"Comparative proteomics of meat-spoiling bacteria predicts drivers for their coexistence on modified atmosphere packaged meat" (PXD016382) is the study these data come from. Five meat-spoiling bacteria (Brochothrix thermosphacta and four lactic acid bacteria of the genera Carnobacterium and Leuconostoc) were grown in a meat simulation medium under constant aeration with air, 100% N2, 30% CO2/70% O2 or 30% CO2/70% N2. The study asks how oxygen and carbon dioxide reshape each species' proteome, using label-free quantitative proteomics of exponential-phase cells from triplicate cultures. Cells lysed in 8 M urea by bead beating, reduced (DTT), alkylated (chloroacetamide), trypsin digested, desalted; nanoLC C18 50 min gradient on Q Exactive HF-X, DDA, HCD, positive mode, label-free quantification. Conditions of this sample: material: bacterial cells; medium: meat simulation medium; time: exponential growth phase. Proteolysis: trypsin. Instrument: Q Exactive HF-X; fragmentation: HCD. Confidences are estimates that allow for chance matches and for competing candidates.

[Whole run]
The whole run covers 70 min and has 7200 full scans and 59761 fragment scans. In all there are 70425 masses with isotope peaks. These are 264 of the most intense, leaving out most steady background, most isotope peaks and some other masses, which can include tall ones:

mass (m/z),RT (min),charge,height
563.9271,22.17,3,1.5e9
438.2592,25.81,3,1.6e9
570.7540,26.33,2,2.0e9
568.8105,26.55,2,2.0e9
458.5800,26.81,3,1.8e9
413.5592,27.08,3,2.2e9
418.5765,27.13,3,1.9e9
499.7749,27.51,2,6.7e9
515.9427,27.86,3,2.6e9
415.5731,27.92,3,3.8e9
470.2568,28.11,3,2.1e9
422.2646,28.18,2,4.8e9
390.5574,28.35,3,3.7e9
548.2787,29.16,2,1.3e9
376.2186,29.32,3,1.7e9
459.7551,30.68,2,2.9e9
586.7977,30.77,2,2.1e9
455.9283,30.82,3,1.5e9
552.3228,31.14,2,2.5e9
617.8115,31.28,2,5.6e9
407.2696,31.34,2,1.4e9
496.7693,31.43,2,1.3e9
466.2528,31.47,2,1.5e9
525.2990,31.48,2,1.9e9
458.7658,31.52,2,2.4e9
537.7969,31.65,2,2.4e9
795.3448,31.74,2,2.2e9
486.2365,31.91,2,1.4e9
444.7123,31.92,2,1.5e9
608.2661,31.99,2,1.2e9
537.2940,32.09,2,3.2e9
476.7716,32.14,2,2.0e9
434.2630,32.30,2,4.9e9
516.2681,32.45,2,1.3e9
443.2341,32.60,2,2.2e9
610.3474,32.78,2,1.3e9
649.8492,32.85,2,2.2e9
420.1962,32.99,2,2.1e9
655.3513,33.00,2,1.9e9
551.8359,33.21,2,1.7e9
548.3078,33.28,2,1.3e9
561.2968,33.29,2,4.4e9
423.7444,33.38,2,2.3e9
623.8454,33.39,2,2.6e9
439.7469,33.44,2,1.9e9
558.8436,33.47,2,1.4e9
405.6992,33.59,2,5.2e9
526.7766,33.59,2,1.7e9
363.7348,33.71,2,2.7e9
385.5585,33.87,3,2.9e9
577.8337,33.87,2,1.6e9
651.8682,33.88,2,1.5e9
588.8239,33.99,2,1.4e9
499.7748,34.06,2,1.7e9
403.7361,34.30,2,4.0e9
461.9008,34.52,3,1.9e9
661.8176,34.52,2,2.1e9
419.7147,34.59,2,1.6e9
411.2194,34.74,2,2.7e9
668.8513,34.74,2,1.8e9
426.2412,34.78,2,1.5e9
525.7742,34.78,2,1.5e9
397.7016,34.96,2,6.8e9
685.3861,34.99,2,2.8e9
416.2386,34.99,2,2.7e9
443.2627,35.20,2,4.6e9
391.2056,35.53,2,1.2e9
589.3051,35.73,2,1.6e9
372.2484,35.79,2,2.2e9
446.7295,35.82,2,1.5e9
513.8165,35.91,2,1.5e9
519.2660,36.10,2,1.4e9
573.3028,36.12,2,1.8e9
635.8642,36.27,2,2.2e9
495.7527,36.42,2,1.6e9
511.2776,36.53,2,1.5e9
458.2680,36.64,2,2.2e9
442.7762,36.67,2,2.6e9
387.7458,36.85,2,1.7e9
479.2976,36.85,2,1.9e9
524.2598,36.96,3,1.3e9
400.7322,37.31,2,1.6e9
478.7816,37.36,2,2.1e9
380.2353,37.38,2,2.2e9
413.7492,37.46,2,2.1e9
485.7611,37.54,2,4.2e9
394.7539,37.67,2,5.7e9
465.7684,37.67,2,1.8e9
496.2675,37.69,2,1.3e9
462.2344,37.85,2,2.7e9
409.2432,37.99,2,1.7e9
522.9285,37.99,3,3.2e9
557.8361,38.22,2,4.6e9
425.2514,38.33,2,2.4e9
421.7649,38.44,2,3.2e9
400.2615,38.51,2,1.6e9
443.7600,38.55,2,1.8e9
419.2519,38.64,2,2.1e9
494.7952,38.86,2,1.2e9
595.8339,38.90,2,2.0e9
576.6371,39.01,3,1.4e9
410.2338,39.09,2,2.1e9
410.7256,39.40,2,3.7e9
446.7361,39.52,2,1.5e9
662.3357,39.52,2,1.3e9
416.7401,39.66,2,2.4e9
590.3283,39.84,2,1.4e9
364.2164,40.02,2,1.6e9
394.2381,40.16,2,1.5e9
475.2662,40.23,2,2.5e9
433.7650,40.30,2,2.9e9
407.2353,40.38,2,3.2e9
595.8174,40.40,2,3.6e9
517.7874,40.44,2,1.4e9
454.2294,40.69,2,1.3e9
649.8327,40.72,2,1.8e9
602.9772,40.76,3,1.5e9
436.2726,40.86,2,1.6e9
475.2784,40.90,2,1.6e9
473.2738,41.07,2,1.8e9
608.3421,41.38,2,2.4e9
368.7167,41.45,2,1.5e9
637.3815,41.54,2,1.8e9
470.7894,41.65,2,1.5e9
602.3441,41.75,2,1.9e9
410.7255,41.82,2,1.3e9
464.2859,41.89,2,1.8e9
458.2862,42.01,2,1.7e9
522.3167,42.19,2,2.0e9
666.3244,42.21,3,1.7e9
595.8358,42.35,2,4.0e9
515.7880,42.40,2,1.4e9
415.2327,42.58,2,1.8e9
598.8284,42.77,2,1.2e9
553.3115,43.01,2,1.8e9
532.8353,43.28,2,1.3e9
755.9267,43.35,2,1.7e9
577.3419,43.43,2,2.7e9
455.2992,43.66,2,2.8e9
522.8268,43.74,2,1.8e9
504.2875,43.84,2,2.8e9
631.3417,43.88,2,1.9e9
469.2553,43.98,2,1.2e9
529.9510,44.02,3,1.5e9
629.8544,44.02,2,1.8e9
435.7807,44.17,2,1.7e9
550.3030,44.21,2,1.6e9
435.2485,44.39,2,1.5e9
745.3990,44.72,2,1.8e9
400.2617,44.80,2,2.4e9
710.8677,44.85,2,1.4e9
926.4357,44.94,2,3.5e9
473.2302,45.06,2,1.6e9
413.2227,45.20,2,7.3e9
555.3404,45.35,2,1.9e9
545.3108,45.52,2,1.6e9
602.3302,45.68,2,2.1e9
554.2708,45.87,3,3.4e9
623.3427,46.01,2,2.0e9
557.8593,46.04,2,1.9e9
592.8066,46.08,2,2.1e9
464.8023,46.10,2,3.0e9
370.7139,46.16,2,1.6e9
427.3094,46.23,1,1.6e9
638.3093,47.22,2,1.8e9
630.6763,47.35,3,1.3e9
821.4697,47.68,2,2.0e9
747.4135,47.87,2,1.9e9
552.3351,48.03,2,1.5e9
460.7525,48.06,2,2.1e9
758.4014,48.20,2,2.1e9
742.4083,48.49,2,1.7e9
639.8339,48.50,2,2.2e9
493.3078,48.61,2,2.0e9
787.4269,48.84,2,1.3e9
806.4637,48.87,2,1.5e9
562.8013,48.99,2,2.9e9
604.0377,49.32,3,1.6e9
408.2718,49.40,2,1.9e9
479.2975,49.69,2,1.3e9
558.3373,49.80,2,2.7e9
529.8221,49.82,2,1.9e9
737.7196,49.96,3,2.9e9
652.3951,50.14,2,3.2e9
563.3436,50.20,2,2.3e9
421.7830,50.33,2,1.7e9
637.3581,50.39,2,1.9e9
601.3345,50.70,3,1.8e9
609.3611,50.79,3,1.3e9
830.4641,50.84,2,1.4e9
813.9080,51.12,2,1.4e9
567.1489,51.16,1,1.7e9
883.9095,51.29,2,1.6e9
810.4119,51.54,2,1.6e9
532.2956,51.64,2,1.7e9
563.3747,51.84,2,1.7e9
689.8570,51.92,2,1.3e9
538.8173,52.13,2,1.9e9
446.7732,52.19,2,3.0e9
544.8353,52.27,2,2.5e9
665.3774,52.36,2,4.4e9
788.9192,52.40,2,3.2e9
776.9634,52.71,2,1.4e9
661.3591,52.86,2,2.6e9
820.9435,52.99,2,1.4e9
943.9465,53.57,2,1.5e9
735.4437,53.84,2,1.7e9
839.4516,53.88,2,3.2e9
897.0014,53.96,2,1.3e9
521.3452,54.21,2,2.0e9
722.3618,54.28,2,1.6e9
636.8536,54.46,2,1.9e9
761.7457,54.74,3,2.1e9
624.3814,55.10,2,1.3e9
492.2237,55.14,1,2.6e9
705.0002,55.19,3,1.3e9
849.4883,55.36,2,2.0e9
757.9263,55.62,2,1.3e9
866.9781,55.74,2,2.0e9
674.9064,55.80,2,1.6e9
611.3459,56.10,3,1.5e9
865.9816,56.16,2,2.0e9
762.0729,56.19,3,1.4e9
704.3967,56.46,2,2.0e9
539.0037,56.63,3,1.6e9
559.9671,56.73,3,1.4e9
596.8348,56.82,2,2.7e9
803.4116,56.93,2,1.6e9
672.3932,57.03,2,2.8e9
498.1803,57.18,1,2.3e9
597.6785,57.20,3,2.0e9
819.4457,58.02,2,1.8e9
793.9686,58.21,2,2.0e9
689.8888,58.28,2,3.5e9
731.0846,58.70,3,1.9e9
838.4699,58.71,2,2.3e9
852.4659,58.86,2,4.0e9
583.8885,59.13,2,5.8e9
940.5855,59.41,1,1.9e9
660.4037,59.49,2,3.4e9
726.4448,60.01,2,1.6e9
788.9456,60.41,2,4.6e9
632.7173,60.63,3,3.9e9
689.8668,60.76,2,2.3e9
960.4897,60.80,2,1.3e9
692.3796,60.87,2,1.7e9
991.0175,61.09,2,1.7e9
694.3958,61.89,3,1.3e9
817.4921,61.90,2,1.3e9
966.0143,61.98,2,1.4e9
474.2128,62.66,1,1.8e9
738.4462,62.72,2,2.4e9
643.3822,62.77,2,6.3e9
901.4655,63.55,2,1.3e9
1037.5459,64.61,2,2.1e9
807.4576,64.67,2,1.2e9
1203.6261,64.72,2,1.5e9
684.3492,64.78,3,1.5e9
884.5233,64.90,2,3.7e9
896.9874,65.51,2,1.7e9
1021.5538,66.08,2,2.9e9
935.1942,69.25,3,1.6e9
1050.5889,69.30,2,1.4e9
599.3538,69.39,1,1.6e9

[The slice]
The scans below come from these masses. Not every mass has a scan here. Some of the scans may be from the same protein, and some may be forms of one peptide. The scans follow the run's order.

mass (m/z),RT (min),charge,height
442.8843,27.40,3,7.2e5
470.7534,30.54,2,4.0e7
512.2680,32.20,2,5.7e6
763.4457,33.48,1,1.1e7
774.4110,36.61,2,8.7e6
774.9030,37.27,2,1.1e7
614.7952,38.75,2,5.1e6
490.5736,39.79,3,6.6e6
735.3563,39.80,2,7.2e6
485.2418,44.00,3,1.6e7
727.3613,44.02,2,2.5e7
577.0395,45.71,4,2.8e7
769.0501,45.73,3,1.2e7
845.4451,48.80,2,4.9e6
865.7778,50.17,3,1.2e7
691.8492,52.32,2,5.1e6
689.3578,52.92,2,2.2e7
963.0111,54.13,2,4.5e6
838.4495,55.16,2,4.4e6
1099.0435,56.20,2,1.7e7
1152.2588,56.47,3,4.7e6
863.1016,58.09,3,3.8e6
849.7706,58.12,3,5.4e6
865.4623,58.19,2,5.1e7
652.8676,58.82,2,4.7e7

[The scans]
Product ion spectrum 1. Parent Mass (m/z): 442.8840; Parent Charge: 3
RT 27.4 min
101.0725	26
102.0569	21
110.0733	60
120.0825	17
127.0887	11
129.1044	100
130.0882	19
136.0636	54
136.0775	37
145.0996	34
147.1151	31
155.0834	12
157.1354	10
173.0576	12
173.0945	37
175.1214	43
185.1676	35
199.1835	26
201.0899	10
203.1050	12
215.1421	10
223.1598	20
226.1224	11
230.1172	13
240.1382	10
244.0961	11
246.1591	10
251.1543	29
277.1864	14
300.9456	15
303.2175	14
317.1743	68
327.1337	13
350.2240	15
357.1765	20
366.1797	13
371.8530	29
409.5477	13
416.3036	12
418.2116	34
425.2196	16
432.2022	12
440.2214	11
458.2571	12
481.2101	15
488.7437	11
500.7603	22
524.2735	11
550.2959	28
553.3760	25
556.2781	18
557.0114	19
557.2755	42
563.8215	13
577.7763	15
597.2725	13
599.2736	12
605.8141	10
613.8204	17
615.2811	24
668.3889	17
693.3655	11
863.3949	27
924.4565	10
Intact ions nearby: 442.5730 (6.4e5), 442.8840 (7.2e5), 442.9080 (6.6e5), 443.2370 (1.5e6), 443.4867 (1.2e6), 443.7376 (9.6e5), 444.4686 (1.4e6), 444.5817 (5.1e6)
Hits: {"TATEDYEDVRK": "65%"}
Source protein: tRNA-specific 2-thiouridylase MnmA (mnmA, A0A1D2KJ03), if the peptide is right
Fragment annotation: y1 (147.1151); y2 (303.2175); y7 (924.4565); y9++ (577.7763); b2 (173.0945); y1-H2O (129.1044); y1-NH3 (130.0882); b2-H2O (155.0834); a2 (145.0996); imm. E (102.0569); imm. Y (136.0775)

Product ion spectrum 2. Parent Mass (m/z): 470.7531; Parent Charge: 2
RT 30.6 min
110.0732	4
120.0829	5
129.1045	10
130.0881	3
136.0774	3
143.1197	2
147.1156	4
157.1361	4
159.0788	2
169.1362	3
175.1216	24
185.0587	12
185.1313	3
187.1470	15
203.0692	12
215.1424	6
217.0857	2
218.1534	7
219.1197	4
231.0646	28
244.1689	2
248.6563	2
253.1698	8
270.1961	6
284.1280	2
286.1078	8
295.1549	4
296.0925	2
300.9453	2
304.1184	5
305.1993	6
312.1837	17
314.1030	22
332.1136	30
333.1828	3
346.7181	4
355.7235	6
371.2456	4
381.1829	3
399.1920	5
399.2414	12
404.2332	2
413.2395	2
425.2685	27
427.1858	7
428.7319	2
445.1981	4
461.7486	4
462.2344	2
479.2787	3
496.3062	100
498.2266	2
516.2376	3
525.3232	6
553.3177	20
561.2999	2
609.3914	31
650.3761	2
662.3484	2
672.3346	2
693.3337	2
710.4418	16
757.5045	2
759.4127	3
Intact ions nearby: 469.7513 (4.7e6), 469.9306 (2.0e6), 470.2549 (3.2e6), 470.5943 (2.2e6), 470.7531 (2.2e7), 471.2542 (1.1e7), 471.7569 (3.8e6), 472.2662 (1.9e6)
Hits: {"DDTIAIHR": "99%"}
Source protein: Ribonuclease M5 (rnmV, A0A1D2L0G5)
Fragment annotation: y1 (175.1216); y2 (312.1837); y3 (425.2685); y4 (496.3062); y4++ (248.6563); y5 (609.3914); y5++ (305.1993); y6 (710.4418); y6++ (355.7235); y7++ (413.2395); b2 (231.0646); b3 (332.1136); b4 (445.1981); b5 (516.2376); y2-NH3 (295.1549); y4-NH3 (479.2787); y6-H2O++ (346.7181); y7-H2O++ (404.2332); b3-H2O (314.1030); b4-H2O (427.1858); b5-H2O (498.2266); a2 (203.0692); a3 (304.1184); prec-H2O++ (461.7486); prec-NH3++ (462.2344); int. IA-CO (157.1361); int. IA (185.1313); int. TI-CO (187.1470); int. TI (215.1424); int. DT (217.0857); imm. H (110.0732)

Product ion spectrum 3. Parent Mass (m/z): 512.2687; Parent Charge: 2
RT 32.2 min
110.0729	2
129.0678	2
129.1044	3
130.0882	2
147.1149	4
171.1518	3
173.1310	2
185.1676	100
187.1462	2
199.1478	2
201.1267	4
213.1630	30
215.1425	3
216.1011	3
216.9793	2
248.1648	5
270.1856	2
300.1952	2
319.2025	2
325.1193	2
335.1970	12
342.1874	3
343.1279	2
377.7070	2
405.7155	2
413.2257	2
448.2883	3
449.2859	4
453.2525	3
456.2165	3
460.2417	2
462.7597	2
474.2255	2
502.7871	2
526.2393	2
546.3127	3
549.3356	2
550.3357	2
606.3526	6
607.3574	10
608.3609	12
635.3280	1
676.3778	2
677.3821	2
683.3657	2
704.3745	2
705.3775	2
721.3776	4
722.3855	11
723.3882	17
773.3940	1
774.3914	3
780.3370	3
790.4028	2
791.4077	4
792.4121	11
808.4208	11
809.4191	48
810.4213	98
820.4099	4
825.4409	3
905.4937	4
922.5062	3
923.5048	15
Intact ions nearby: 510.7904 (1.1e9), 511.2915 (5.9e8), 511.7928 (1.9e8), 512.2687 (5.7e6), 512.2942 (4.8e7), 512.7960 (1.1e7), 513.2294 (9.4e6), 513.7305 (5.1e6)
Hits: {"TNFENVATK": "90%"}
Source protein: Carbon-nitrogen family hydrolase (CNY62_01700, A0A1D2L762)
Fragment annotation: y1 (147.1149); y2 (248.1648); y3 (319.2025); b2 (216.1011); y1-H2O (129.1044); y1-NH3 (130.0882); y4-NH3++ (201.1267); y7-NH3 (791.4077)

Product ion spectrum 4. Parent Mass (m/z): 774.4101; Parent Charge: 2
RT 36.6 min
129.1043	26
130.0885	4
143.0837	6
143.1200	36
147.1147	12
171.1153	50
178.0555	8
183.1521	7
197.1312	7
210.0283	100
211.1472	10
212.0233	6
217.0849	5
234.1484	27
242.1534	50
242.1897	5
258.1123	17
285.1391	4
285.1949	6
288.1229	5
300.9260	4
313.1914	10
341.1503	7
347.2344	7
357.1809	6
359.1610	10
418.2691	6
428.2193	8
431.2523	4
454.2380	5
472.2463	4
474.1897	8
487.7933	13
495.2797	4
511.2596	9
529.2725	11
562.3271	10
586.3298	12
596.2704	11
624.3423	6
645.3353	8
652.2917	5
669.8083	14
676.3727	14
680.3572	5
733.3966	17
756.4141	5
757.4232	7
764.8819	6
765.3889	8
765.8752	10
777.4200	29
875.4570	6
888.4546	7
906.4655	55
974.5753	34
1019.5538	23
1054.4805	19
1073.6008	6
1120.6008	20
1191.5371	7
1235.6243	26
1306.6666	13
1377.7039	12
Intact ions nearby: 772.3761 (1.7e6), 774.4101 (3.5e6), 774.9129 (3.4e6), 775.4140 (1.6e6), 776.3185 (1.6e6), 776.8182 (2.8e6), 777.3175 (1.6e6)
Hits: {"AVAADTIETNGSAISK": "99%"}
Source protein: Ribonuclease M5 (rnmV, A0A1D2L0G5)
Fragment annotation: y1 (147.1147); y2 (234.1484); y3 (347.2344); y4 (418.2691); y6 (562.3271); y7 (676.3727); y8 (777.4200); y9 (906.4655); y10 (1019.5538); y11 (1120.6008); y12 (1235.6243); y13 (1306.6666); y14 (1377.7039); b2 (171.1153); b3 (242.1534); b4 (313.1914); b5 (428.2193); b6 (529.2725); y1-H2O (129.1043); y1-NH3 (130.0885); y9-H2O (888.4546); y14-H2O++ (680.3572); b6-H2O (511.2596); b7-H2O (624.3423); a2 (143.1200); a4 (285.1949); int. AA (143.0837); int. DT (217.0849); int. AAD (258.1123); int. ADT (288.1229); int. VAAD (357.1809); int. AADT (359.1610)

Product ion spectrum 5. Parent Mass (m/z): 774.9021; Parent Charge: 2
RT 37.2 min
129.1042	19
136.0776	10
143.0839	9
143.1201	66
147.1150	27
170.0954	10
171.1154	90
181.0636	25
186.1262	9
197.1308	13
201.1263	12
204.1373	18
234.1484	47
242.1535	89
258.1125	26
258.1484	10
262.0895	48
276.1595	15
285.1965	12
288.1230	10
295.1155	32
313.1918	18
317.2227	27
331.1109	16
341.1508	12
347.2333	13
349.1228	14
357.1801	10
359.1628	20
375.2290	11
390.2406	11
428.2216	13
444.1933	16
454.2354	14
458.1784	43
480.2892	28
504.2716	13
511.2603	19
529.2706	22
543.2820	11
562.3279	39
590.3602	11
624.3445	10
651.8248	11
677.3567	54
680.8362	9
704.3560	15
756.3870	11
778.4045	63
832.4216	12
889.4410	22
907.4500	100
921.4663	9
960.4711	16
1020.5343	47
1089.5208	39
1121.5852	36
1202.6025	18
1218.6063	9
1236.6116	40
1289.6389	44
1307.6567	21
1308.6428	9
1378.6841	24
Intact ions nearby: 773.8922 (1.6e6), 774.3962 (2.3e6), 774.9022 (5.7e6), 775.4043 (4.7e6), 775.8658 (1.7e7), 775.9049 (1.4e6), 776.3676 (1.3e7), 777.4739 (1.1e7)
Relative to scan 4, this peptide measures about 0.98 Da heavier. Recurring here: scan 4's b3, b4, b5, b6, y1, y2, y3 and y6. Shifted by that mass: scan 4's y7 to 677.3567, y8 to 778.4045, y9 to 907.4500, y10 to 1020.5343, y11 to 1121.5852.
Hits: {"AVAADTIETN(deam)GSAISK": "99%"}
Source protein: Ribonuclease M5 (rnmV, A0A1D2L0G5)
Fragment annotation: y1 (147.1150); y2 (234.1484); y3 (347.2333); y6 (562.3279); y7 (677.3567); y8 (778.4045); y9 (907.4500); y10 (1020.5343); y11 (1121.5852); y12 (1236.6116); y13 (1307.6567); y14 (1378.6841); b2 (171.1154); b3 (242.1535); b4 (313.1918); b5 (428.2216); b6 (529.2706); y1-H2O (129.1042); y9-H2O (889.4410); y12-H2O (1218.6063); y13-H2O (1289.6389); b6-H2O (511.2603); b7-H2O (624.3445); a2 (143.1201); a4 (285.1965); int. AA (143.0839); int. IS (201.1263); int. AAD (258.1125); int. ADT (288.1230); int. VAAD (357.1801); int. AADT (359.1628)

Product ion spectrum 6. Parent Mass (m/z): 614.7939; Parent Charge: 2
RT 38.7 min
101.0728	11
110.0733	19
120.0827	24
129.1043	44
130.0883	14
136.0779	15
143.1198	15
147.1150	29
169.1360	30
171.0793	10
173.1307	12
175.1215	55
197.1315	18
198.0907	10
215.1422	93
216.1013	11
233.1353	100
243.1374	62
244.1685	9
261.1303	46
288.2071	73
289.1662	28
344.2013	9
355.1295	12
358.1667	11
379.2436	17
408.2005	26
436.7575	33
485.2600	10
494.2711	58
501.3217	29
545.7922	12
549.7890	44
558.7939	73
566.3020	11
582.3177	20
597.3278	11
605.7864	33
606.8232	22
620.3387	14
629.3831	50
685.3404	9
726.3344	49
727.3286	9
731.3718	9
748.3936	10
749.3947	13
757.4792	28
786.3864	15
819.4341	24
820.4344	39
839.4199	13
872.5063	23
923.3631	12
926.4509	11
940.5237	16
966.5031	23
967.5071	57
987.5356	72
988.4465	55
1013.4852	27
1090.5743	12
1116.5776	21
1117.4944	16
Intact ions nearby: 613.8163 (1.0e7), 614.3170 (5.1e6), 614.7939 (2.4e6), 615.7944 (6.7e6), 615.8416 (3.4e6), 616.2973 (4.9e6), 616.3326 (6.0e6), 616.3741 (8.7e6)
Hits: {"QSSSIC(cam)YDLR": "99%"}
Source protein: Carbon-nitrogen family hydrolase (CNY62_01700, A0A1D2L762)
Fragment annotation: y1 (175.1215); y2 (288.2071); y4 (566.3020); y5 (726.3344); y6 (839.4199); y7 (926.4509); y8 (1013.4852); b2 (216.1013); b2-H2O (198.0907); b8-H2O (923.3631); a1 (101.0728); prec-H2O++ (605.7864); imm. Y (136.0779)
Likely also present: M(ox)LFAQSADTVK/2 at m/z 613.82, with y1 (147.1150); b2 (261.1303); b3 (408.2005); y7 (748.3936); y8 (819.4341); y9 (966.5031)

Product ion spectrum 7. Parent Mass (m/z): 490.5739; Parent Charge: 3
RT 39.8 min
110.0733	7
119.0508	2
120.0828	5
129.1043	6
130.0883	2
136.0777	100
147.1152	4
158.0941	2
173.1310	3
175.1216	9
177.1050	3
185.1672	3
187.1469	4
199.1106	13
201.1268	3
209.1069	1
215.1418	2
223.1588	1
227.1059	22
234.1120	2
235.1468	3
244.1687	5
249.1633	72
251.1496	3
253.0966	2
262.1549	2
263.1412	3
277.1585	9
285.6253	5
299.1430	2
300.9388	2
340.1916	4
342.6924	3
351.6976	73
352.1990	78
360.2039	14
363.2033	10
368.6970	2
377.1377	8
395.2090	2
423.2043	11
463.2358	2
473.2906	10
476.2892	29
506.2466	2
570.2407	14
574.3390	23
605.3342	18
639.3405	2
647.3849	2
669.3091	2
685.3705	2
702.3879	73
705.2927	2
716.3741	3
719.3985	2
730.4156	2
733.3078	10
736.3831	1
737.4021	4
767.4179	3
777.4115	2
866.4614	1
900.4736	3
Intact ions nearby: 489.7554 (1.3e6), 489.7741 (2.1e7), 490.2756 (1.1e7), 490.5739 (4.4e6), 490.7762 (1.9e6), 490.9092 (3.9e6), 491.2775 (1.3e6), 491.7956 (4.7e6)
Hits: {"HDGLM(ox)YYTIGQR": "99%"}
Source protein: tRNA-specific 2-thiouridylase MnmA (mnmA, A0A1D2KJ03)
Fragment annotation: y1 (175.1216); y3 (360.2039); y4 (473.2906); y5 (574.3390); y6 (737.4021); y7 (900.4736); b2 (253.0966); b4 (423.2043); b5 (570.2407); b5++ (285.6253); b6 (733.3078); y1-NH3 (158.0941); y6-H2O (719.3985); b5-CH4SO (506.2466); b6-CH4SO (669.3091); a4 (395.2090); imm. H (110.0733); imm. Y (136.0777)
Likely also present: YIPEITSR/2 at m/z 489.77, with y2 (262.1549); b2 (277.1585); y3 (363.2033); y4 (476.2892); y5 (605.3342); y6 (702.3879)

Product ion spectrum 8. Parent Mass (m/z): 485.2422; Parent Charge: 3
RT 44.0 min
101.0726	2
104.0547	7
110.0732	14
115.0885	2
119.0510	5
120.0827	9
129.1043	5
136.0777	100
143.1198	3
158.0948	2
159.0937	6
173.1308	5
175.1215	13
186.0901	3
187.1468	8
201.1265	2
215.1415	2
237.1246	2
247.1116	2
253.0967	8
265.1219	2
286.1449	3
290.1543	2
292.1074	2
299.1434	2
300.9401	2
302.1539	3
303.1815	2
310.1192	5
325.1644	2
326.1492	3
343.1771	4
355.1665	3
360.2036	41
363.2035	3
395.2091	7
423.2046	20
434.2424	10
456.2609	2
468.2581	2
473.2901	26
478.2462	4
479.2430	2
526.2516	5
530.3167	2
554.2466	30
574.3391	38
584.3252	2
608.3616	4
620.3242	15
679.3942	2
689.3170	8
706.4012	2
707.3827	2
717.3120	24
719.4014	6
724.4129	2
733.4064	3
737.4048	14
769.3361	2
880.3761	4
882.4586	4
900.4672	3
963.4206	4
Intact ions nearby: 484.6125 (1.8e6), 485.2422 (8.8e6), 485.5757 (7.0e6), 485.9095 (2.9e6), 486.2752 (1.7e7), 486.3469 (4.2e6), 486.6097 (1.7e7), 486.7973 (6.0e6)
Against scan 7, this peptide measures about 16.00 Da lighter. Recurring here: that scan's b2, b4, y1, y3, y4, y5, y6 and y7. Moved by the same mass: that scan's b5 to 554.2466, b6 to 717.3120.
Hits: {"HDGLMYYTIGQR": "99%"}
Source protein: tRNA-specific 2-thiouridylase MnmA (mnmA, A0A1D2KJ03)
Fragment annotation: y1 (175.1215); y2 (303.1815); y3 (360.2036); y4 (473.2901); y5 (574.3391); y6 (737.4048); y7 (900.4672); b2 (253.0967); b3 (310.1192); b4 (423.2046); b5 (554.2466); b6 (717.3120); b7 (880.3761); y1-NH3 (158.0948); y3-NH3 (343.1771); y4-NH3 (456.2609); y7-H2O (882.4586); b3-H2O (292.1074); b8-H2O (963.4206); a4 (395.2091); a5 (526.2516); a6 (689.3170); prec-H2O+++ (479.2430); int. GQ (186.0901); int. TI-CO (187.1468); int. TI (215.1415); int. YT-CO (237.1246); int. YT-H2O (247.1116); int. YT (265.1219); int. DGL (286.1449); imm. Q (101.0726); imm. M (104.0547); imm. H (110.0732); imm. Y (136.0777)

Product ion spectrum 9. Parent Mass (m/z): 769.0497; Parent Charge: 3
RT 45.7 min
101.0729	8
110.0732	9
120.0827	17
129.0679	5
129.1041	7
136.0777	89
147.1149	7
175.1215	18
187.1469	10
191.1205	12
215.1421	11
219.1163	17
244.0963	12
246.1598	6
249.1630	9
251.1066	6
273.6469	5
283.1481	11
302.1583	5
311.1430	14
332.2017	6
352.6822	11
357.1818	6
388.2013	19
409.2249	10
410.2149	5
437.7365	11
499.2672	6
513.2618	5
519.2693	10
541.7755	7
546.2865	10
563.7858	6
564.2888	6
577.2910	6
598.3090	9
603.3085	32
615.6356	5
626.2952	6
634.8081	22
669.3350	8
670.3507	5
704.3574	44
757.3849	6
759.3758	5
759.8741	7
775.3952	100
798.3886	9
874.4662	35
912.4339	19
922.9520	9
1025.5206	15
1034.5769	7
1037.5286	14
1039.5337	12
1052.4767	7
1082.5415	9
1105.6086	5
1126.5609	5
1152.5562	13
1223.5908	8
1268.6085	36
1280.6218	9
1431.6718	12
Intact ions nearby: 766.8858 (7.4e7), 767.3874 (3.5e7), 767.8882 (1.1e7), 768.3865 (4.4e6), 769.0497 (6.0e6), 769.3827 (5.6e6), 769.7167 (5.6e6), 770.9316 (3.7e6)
Hits: {"AFLEHAENLGADYVATGHYAR": "99%"}
Source protein: tRNA-specific 2-thiouridylase MnmA (mnmA, A0A1D2KJ03)
Fragment annotation: y1 (175.1215); y2 (246.1598); y3 (409.2249); y4 (546.2865); y4++ (273.6469); y5 (603.3085); y5++ (302.1583); y6 (704.3574); y6++ (352.6822); y7 (775.3952); y7++ (388.2013); y8 (874.4662); y8++ (437.7365); y9 (1037.5286); y9++ (519.2693); y10 (1152.5562); y11 (1223.5908); y12 (1280.6218); y17++ (922.9520); b2 (219.1163); b3 (332.2017); b5 (598.3090); b7 (798.3886); b8 (912.4339); b9 (1025.5206); b9++ (513.2618); b10 (1082.5415); b10++ (541.7755); b11++ (577.2910); b12 (1268.6085); b12++ (634.8081); b13 (1431.6718); y7-H2O (757.3849); b12-NH3++ (626.2952); a2 (191.1205); int. GA-CO (101.0729); int. GA (129.0679); int. EN (244.0963); int. ENL (357.1818); imm. H (110.0732); imm. F (120.0827); imm. Y (136.0777)

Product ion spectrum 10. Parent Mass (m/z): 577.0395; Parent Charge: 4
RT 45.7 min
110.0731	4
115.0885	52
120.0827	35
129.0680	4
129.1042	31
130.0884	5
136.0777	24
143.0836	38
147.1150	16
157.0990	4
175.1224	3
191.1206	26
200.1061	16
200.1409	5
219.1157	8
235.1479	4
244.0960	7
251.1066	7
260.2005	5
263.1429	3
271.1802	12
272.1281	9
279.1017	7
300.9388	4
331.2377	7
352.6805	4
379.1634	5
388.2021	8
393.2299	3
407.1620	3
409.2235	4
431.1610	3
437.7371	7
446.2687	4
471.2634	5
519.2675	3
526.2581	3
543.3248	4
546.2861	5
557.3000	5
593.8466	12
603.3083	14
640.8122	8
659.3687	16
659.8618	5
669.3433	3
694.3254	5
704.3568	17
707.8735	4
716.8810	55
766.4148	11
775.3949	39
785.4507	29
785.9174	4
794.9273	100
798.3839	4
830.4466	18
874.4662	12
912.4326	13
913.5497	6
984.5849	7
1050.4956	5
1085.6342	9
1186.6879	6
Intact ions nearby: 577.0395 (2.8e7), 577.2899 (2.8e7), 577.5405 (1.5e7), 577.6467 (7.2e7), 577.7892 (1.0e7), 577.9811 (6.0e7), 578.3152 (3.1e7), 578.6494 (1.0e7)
The same neutral mass as scan 9, in a different charge state and at about the same time. Shared peaks include that scan's y5, y6, y6++, y7, y7++, y8, y8++ and y9++.
Hits: {"AFLEHAENLGADYVATGHYAR": "99%"}
Source protein: tRNA-specific 2-thiouridylase MnmA (mnmA, A0A1D2KJ03)
Fragment annotation: y1 (175.1224); y3 (409.2235); y4 (546.2861); y5 (603.3083); y6 (704.3568); y6++ (352.6805); y7 (775.3949); y7++ (388.2021); y8 (874.4662); y8++ (437.7371); y9++ (519.2675); y12++ (640.8122); b2 (219.1157); b6 (669.3433); b7 (798.3839); b8 (912.4326); a2 (191.1206); int. GAD (244.0960); int. GADY (407.1620); imm. H (110.0731); imm. F (120.0827); imm. Y (136.0777)
Likely also present: AAGVDMTTAKPIEDALK/3 at m/z 577.65, with b2 (143.0836); y1 (147.1150); b3 (200.1061); y2 (260.2005); y3 (331.2377); y4 (446.2687); y7 (785.4507); y8 (913.5497); y9 (984.5849); y10 (1085.6342); y11 (1186.6879)

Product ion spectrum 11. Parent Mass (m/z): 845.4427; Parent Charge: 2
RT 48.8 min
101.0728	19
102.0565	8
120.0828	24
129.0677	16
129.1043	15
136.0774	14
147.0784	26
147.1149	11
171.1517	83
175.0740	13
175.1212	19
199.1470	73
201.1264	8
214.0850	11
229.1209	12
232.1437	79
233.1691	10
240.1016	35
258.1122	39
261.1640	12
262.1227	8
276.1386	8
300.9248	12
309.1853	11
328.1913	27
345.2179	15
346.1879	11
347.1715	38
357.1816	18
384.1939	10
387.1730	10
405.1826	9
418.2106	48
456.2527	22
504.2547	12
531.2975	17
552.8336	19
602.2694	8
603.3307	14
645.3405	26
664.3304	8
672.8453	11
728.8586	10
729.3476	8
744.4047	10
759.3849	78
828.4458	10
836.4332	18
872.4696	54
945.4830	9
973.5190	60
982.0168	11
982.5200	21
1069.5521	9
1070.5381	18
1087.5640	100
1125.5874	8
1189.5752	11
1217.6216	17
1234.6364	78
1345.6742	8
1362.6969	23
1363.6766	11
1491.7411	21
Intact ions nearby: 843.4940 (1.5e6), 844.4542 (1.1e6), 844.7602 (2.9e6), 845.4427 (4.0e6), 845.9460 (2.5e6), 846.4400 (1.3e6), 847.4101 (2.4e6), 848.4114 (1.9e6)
Hits: {"VVEQFNTLNNLADGR": "99%"}
Source protein: Monooxygenase (S-alkyl substrates) (cmoO, A0A2X0SA79)
Fragment annotation: y1 (175.1212); y2 (232.1437); y3 (347.1715); y4 (418.2106); y5 (531.2975); y6 (645.3405); y7 (759.3849); y8 (872.4696); y9 (973.5190); y10 (1087.5640); y11 (1234.6364); y12 (1362.6969); y13 (1491.7411); b2 (199.1470); b3 (328.1913); b4 (456.2527); y10-H2O (1069.5521); y10-NH3 (1070.5381); y12-NH3 (1345.6742); y12-H2O++ (672.8453); a2 (171.1517); prec-H2O++ (836.4332); int. VE-CO (201.1264); int. VE (229.1209); int. EQ-H2O (240.1016); int. EQ (258.1122); int. FN (262.1227); int. QF (276.1386); int. VEQ (357.1816); int. EQF-H2O (387.1730); int. EQF (405.1826); int. VEQF (504.2547); imm. Q (101.0728); imm. E (102.0565); imm. F (120.0828)

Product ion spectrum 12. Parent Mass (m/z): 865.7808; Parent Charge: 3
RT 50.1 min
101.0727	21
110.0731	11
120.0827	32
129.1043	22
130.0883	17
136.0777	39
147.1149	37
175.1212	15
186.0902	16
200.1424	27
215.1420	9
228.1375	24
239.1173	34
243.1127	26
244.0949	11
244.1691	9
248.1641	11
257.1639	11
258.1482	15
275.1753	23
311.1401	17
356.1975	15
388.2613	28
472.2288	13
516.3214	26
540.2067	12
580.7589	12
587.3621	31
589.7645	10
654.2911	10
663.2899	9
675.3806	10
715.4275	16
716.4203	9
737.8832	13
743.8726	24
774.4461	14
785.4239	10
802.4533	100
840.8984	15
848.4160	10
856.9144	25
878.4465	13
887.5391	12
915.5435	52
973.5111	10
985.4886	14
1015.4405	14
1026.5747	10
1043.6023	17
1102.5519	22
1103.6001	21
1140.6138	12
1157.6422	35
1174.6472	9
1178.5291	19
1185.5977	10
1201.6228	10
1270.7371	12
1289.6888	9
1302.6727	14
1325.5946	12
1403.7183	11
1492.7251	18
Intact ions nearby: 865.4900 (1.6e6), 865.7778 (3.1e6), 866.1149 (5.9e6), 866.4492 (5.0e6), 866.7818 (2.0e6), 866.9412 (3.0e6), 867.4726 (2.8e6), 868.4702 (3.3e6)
Hits: {"GQDQNKDQTYFLNQLSQAQLQK": "99%"}
Source protein: tRNA-specific 2-thiouridylase MnmA (mnmA, A0A1D2KJ03)
Fragment annotation: y1 (147.1149); y2 (275.1753); y3 (388.2613); y4 (516.3214); y5 (587.3621); y6 (715.4275); y7 (802.4533); y8 (915.5435); y9 (1043.6023); y10 (1157.6422); y11 (1270.7371); b2 (186.0902); b10 (1178.5291); b10++ (589.7645); b11 (1325.5946); b14++ (840.8984); y1-H2O (129.1043); y1-NH3 (130.0883); y2-H2O (257.1639); y2-NH3 (258.1482); y7-NH3 (785.4239); y9-NH3 (1026.5747); y10-NH3 (1140.6138); b6-NH3 (654.2911); b10-H2O++ (580.7589); int. LN-CO (200.1424); int. LN (228.1375); int. QN (243.1127); int. QD (244.0949); int. LNQ (356.1975); imm. Q (101.0727); imm. F (120.0827); imm. Y (136.0777)

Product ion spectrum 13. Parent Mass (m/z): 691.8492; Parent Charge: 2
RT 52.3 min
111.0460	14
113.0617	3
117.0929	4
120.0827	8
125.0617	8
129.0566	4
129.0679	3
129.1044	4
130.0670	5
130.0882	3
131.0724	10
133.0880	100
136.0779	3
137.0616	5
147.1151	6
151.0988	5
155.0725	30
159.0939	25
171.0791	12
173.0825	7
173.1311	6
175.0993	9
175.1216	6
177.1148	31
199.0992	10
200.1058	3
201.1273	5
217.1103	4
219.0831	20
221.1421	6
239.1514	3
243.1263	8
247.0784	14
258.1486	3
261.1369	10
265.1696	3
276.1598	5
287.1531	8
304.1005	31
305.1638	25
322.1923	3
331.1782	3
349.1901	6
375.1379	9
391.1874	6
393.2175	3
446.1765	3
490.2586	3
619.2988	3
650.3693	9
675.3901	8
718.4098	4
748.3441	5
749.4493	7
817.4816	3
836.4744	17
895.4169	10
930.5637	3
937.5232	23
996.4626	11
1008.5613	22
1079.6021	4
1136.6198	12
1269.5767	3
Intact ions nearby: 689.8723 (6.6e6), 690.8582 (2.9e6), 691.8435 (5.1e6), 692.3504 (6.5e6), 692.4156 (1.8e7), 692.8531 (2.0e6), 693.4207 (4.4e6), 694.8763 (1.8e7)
Hits: {"DMGAATSVNTLFR": "99%"}
Source protein: MFS transporter (CNY62_03020, A0A1D2LY88)
Fragment annotation: y1 (175.1216); y2 (322.1923); y5 (650.3693); y7 (836.4744); y8 (937.5232); y9 (1008.5613); y10 (1079.6021); y11 (1136.6198); b2 (247.0784); b3 (304.1005); b4 (375.1379); b5 (446.1765); y2-NH3 (305.1638); a2 (219.0831); int. GAA (200.1058); imm. F (120.0827)
Likely also present: LSWTFEEVDEK/2 at m/z 691.83, with y1 (147.1151); b2 (201.1273); y2 (276.1598); y3 (391.1874); y4 (490.2586); y5 (619.2988); y6 (748.3441); y7 (895.4169); y8 (996.4626); y10 (1269.5767)

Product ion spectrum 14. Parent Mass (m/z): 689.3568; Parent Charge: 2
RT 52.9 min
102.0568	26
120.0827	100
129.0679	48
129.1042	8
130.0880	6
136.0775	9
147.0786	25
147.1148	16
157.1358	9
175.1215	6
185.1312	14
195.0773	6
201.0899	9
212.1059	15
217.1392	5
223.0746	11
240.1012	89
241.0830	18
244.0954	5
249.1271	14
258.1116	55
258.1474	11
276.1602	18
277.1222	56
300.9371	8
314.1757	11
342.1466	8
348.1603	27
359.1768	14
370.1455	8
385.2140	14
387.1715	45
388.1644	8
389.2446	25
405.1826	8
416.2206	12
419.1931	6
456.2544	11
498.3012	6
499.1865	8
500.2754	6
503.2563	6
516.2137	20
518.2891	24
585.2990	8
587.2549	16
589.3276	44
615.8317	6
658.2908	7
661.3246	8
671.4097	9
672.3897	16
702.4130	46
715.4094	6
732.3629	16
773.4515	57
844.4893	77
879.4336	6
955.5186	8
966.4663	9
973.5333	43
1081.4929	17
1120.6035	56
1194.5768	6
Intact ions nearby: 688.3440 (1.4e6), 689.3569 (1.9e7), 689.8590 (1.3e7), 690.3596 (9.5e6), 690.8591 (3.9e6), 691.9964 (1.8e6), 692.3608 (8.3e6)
Hits: {"EQFEAALAEIEK": "99%"}
Source protein: Ribonuclease M5 (rnmV, A0A1D2L0G5)
Fragment annotation: y1 (147.1148); y2 (276.1602); y3 (389.2446); y4 (518.2891); y5 (589.3276); y6 (702.4130); y7 (773.4515); y8 (844.4893); y9 (973.5333); y10 (1120.6035); b2 (258.1116); b3 (405.1826); y1-H2O (129.1042); y1-NH3 (130.0880); y2-H2O (258.1474); y4-H2O (500.2754); y9-H2O (955.5186); y11-H2O++ (615.8317); b2-H2O (240.1012); b2-NH3 (241.0830); b3-H2O (387.1715); b4-H2O (516.2137); b5-H2O (587.2549); b6-H2O (658.2908); a1 (102.0568); int. AL-CO (157.1358); int. AL (185.1312); int. EA (201.0899); int. FE-CO (249.1271); int. FE (277.1222); int. LAE (314.1757); int. FEA (348.1603); int. EAAL (385.2140); imm. F (120.0827)

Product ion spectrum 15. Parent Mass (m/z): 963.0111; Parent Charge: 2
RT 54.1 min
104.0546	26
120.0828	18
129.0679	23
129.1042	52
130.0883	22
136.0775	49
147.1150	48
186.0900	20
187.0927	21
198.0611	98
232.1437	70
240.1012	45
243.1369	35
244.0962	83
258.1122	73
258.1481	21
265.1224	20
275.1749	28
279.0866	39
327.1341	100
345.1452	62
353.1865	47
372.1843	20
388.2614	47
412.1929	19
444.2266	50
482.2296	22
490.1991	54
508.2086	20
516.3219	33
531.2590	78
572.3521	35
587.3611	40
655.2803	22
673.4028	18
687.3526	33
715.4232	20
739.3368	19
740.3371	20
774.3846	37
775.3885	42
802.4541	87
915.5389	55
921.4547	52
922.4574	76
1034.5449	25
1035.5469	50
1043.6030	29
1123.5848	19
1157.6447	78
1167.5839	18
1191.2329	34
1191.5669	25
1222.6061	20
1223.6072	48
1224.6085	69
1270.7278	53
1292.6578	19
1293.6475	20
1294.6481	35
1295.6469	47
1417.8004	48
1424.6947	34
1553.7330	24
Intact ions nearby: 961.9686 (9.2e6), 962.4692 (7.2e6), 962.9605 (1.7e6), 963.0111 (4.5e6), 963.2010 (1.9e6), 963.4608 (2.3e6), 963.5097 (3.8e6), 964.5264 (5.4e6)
Compared with scan 12, the neutral mass is about 670.31 Da lighter. The peaks in common include that scan's y4, y5, y6, y7, y8, y9, y10 and y11. Shifted by that mass: that scan's b10 to 508.2086 (b4 here), b11 to 655.2803 (b5 here).
Hits: {"DQTYFLNQLSQAQLQK": "99%"}
Source protein: tRNA-specific 2-thiouridylase MnmA (mnmA, A0A1D2KJ03)
Fragment annotation: y1 (147.1150); y2 (275.1749); y3 (388.2614); y4 (516.3219); y5 (587.3611); y6 (715.4232); y7 (802.4541); y8 (915.5389); y9 (1043.6030); y10 (1157.6447); y11 (1270.7278); y12 (1417.8004); b2 (244.0962); b3 (345.1452); b4 (508.2086); b5 (655.2803); y1-H2O (129.1042); y1-NH3 (130.0883); y2-NH3 (258.1481); b3-H2O (327.1341); b4-H2O (490.1991); int. TYF (412.1929); imm. F (120.0828); imm. Y (136.0775)
Likely also present: EQLEEAGMIFSGVSPDGR/2 at m/z 961.46, with y2 (232.1437); b2 (258.1122); y4 (444.2266); y5 (531.2590); y7 (687.3526); y8 (774.3846); y9 (921.4547); y10 (1034.5449); y12 (1222.6061); y13 (1293.6475)

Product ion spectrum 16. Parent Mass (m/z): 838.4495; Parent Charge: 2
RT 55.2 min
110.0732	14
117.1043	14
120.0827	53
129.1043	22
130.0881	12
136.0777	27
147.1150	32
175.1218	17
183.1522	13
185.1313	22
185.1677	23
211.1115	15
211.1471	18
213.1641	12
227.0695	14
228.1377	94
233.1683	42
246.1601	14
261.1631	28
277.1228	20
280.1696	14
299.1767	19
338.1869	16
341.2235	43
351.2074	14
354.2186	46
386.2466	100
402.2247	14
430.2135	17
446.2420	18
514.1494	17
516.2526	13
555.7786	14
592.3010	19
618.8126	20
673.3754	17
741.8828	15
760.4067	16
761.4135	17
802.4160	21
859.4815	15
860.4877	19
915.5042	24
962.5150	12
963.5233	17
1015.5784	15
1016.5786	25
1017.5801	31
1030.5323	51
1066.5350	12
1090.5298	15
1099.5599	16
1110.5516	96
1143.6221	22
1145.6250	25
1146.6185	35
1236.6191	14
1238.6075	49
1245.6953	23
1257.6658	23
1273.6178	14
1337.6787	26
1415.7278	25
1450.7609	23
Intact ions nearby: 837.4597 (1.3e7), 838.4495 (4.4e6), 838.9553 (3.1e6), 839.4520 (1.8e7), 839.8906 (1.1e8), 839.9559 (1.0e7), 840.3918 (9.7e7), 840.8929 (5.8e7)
Hits: {"FLSANLDLEQVAEAR": "99%"}
Source protein: Carbon-nitrogen family hydrolase (CNY62_01700, A0A1D2L762)
Fragment annotation: y1 (175.1218); y2 (246.1601); y4 (446.2420); y6 (673.3754); y7 (802.4160); y8 (915.5042); y9 (1030.5323); y10 (1143.6221); y11 (1257.6658); y13 (1415.7278); b2 (261.1631); b5-NH3 (516.2526); a2 (233.1683); int. ANL (299.1767); imm. F (120.0827)

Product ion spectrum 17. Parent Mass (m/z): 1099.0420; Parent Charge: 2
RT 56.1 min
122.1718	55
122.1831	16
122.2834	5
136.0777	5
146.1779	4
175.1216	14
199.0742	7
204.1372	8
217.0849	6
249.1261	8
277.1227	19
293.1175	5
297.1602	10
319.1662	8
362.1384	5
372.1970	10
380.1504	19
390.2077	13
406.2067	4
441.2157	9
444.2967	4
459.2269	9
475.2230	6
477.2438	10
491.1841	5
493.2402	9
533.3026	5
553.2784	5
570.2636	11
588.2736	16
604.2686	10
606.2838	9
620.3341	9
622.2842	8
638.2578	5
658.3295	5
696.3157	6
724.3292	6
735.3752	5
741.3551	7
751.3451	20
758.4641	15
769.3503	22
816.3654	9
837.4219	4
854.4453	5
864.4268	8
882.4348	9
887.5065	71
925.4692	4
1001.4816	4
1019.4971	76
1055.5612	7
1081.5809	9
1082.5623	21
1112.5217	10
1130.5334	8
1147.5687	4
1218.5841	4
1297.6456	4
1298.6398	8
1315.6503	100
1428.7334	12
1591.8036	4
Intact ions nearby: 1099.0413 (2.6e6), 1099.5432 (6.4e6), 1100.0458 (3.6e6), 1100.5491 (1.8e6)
Hits: {"EFLSEYLPAQPGNMSTLDGK": "99%"}
Source protein: tRNA-specific 2-thiouridylase MnmA (mnmA, A0A1D2KJ03)
Fragment annotation: y2 (204.1372); y3 (319.1662); y5 (533.3026); y6 (620.3341); y10 (1019.4971); y13 (1315.6503); y13++ (658.3295); y14 (1428.7334); y15 (1591.8036); b2 (277.1227); b3 (390.2077); b4 (477.2438); b5 (606.2838); b6 (769.3503); b7 (882.4348); y10-H2O (1001.4816); y11-NH3 (1130.5334); y13-H2O (1297.6456); b3-H2O (372.1970); b4-H2O (459.2269); b5-H2O (588.2736); b6-H2O (751.3451); b7-H2O (864.4268); a2 (249.1261); a6 (741.3551); a7 (854.4453); int. SE-H2O (199.0742); int. SE (217.0849); int. EY (293.1175); int. PAQ (297.1602); int. SEY-H2O (362.1384); int. SEY (380.1504); int. LSEY (493.2402); imm. Y (136.0777)

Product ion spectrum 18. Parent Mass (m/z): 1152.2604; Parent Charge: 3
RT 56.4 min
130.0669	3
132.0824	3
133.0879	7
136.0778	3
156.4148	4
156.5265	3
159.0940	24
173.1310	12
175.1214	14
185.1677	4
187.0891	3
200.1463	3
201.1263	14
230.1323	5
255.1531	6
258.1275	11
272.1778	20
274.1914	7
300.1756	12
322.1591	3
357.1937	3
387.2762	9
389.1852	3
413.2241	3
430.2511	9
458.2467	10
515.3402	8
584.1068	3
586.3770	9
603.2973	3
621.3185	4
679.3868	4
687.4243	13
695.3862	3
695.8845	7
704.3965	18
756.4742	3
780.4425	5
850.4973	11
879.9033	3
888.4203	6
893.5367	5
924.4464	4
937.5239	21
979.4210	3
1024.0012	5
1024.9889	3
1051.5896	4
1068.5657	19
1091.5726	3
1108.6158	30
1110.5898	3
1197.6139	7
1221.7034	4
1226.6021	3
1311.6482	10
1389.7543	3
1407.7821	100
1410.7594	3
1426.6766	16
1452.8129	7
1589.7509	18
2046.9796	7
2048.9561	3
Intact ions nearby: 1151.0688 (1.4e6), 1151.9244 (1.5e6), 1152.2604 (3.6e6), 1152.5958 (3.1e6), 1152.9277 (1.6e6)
Hits: no confident match

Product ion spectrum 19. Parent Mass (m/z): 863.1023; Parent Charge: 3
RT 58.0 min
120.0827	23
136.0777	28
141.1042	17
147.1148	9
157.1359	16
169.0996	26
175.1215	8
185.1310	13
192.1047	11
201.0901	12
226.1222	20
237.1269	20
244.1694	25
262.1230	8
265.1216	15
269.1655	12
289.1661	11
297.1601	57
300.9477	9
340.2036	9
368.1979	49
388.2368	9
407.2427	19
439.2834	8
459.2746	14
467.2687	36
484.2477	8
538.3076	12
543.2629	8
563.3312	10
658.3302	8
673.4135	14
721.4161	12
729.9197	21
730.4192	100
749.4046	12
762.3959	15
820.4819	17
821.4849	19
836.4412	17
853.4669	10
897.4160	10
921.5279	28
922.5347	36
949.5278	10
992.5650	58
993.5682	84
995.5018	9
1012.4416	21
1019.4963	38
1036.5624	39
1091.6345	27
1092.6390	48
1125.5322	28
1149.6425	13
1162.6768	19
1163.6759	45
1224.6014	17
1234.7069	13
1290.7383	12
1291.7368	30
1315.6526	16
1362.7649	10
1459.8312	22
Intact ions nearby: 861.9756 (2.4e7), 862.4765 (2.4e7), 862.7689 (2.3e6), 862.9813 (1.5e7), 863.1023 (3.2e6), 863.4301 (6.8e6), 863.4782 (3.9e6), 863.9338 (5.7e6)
Hits: {"NFKEFLSEYLPAQPGNMSTLDGK at M+1": "45%"}
Source protein: tRNA-specific 2-thiouridylase MnmA (mnmA, A0A1D2KJ03), if the peptide is right
Fragment annotation: y1 (147.1148); y10 (1019.4963); y13 (1315.6526); y13++ (658.3302); b2 (262.1230); b8 (995.5018); b6-NH3 (762.3959); imm. F (120.0827); imm. Y (136.0777)

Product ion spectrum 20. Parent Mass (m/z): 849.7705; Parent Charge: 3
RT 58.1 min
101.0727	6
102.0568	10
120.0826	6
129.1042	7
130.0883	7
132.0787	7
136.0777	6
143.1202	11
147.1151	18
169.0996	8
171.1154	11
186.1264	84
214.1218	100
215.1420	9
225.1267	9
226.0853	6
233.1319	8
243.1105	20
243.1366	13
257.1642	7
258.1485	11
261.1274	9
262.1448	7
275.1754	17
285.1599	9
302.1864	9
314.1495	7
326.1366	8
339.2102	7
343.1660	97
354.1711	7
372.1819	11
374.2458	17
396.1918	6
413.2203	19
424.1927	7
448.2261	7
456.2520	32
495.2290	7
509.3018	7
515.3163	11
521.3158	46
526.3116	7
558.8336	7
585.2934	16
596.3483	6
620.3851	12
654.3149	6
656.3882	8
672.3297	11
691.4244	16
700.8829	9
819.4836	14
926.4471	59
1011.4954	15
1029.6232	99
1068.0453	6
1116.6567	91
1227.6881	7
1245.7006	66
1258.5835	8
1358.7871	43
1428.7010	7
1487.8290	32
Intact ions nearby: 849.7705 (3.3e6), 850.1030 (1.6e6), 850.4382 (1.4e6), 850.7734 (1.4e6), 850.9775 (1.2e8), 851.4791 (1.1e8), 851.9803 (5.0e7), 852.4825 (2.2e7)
Hits: {"VANQIGIPYYAVNFEKEYWDK": "99%"}
Source protein: tRNA-specific 2-thiouridylase MnmA (mnmA, A0A1D2KJ03)
Fragment annotation: y1 (147.1151); y2 (262.1448); y3 (448.2261); y9 (1258.5835); y11 (1428.7010); y14++ (926.4471); y16++ (1011.4954); y17++ (1068.0453); b2 (171.1154); b3 (285.1599); b4 (413.2203); b5 (526.3116); y1-H2O (129.1042); y1-NH3 (130.0883); b4-NH3 (396.1918); a2 (143.1202); a3 (257.1642); imm. Q (101.0727); imm. E (102.0568); imm. F (120.0826); imm. Y (136.0777)

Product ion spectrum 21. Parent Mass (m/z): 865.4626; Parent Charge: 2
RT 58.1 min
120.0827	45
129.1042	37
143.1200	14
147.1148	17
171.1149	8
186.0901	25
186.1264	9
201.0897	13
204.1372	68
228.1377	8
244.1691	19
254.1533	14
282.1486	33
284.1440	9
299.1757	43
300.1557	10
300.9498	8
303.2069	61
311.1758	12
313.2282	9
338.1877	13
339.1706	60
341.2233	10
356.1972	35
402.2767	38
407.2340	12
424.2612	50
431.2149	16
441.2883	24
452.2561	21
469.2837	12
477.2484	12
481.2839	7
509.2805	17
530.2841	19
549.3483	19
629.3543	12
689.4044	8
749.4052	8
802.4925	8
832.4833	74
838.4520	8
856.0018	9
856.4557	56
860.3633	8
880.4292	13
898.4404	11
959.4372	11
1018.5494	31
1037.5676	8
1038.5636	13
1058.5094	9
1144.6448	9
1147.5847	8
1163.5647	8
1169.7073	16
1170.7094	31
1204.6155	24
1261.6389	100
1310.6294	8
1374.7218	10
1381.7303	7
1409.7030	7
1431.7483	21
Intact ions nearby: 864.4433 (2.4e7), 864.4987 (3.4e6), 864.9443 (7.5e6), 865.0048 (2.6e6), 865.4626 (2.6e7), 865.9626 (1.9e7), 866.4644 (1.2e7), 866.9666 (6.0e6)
Hits: {"QGLGIGGEGEPWFVVGK": "99%"}
Source protein: tRNA-specific 2-thiouridylase MnmA (mnmA, A0A1D2KJ03)
Fragment annotation: y1 (147.1148); y2 (204.1372); y3 (303.2069); y4 (402.2767); y5 (549.3483); y7 (832.4833); y9 (1018.5494); y10 (1147.5847); y11 (1204.6155); y12 (1261.6389); y13 (1374.7218); y14 (1431.7483); b2 (186.0901); b3 (299.1757); b4 (356.1972); b5 (469.2837); b10 (898.4404); y1-H2O (129.1042); y2-H2O (186.1264); b3-NH3 (282.1486); b4-H2O (338.1877); b4-NH3 (339.1706); b5-NH3 (452.2561); b6-NH3 (509.2805); b10-H2O (880.4292); b12-H2O (1163.5647); b13-H2O (1310.6294); b14-H2O (1409.7030); a5 (441.2883); prec-H2O++ (856.4557); int. GL-CO (143.1200); int. GL (171.1149); int. GLG (228.1377); int. PW (284.1440); int. GLGI (341.2233); int. PWF (431.2149); int. PWFV (530.2841); int. PWFVV (629.3543); imm. F (120.0827)
Likely also present: LSASDIDQVILVGGSTR/2 at m/z 865.98, with y5 (477.2484); y7 (689.4044); y8 (802.4925); y11 (1144.6448)

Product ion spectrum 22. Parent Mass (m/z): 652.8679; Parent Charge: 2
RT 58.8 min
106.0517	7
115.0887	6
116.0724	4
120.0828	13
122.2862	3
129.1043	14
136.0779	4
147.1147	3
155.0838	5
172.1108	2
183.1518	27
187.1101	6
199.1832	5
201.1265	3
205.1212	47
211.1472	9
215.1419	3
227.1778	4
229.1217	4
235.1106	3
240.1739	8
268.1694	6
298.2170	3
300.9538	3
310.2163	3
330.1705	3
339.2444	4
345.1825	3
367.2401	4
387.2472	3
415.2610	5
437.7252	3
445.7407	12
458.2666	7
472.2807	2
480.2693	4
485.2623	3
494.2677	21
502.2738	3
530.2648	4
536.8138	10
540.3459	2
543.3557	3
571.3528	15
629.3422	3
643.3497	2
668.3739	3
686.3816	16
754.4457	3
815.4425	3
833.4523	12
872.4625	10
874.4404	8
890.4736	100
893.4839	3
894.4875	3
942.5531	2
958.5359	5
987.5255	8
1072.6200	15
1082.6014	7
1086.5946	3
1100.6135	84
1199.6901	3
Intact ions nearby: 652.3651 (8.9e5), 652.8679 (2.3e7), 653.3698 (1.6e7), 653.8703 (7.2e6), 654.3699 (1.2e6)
Hits: {"KTDLLDFGPIVS": "99%"}
Source protein: FeS cluster biogenesis domain-containing protein (BTBSAS_10157, A0A1D2K8N2)
Fragment annotation: y1 (106.0517); y2 (205.1212); y4 (415.2610); y5 (472.2807); b3 (345.1825); b4 (458.2666); b5 (571.3528); b6 (686.3816); b7 (833.4523); b8 (890.4736); b8++ (445.7407); b9 (987.5255); b9++ (494.2677); b10 (1100.6135); b11 (1199.6901); y2-H2O (187.1101); b6-H2O (668.3739); b7-H2O (815.4425); b8-H2O (872.4625); b9-H2O++ (485.2623); b10-H2O (1082.6014); a5 (543.3557); a10 (1072.6200); int. GP (155.0838); int. PI-CO (183.1518); int. LL-CO (199.1832); int. DL-CO (201.1265); int. PI (211.1472); int. LL (227.1778); int. DL (229.1217); int. GPI (268.1694); int. PIV (310.2163); int. TDL (330.1705); int. GPIV (367.2401); imm. F (120.0828)

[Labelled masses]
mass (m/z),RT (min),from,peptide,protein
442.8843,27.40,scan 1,TATEDYEDVRK (uncertain),"mnmA, if the peptide is right"
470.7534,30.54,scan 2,DDTIAIHR,rnmV
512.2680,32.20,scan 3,TNFENVATK,Carbon-nitrogen family hydrolase (A0A1D2L762)
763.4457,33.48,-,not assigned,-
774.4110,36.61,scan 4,AVAADTIETNGSAISK,rnmV
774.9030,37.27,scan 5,AVAADTIETN(deam)GSAISK,rnmV
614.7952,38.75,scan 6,QSSSIC(cam)YDLR,Carbon-nitrogen family hydrolase (A0A1D2L762)
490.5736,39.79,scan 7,HDGLM(ox)YYTIGQR,mnmA
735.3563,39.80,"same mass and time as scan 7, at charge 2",HDGLM(ox)YYTIGQR,mnmA
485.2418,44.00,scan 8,HDGLMYYTIGQR,mnmA
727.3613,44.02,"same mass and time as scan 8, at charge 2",HDGLMYYTIGQR,mnmA
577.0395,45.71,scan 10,AFLEHAENLGADYVATGHYAR,mnmA
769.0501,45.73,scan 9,AFLEHAENLGADYVATGHYAR,mnmA
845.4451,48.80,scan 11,VVEQFNTLNNLADGR,cmoO
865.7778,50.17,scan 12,GQDQNKDQTYFLNQLSQAQLQK,mnmA
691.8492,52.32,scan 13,DMGAATSVNTLFR,MFS transporter (A0A1D2LY88)
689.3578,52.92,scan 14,EQFEAALAEIEK,rnmV
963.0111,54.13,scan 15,DQTYFLNQLSQAQLQK,mnmA
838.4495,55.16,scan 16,FLSANLDLEQVAEAR,Carbon-nitrogen family hydrolase (A0A1D2L762)
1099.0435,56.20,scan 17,EFLSEYLPAQPGNMSTLDGK,mnmA
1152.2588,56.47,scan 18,not assigned,-
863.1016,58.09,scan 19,NFKEFLSEYLPAQPGNMSTLDGK at M+1 (only a guess),"mnmA, if the peptide is right"
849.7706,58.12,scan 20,VANQIGIPYYAVNFEKEYWDK,mnmA
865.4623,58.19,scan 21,QGLGIGGEGEPWFVVGK,mnmA
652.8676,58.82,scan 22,KTDLLDFGPIVS,FeS cluster biogenesis domain-containing protein (A0A1D2K8N2)

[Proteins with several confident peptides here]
- Scans 2, 4, 5 and 14: 3 peptides of Ribonuclease M5 (rnmV, A0A1D2L0G5). These scans cover residues 13-36 and 172-183 of its 187 residues.
- Scans 3, 6 and 16: 3 peptides of Carbon-nitrogen family hydrolase (CNY62_01700, A0A1D2L762). These scans cover residues 17-25, 139-148 and 230-244 of its 262 residues.
- Scans 7, 8, 9, 10, 12, 15, 17, 20 and 21: 7 peptides of tRNA-specific 2-thiouridylase MnmA (mnmA, A0A1D2KJ03). These scans cover residues 64-84, 113-133, 147-168, 211-230 and 235-263 of its 372 residues. Scans 1 and 19 may belong here too.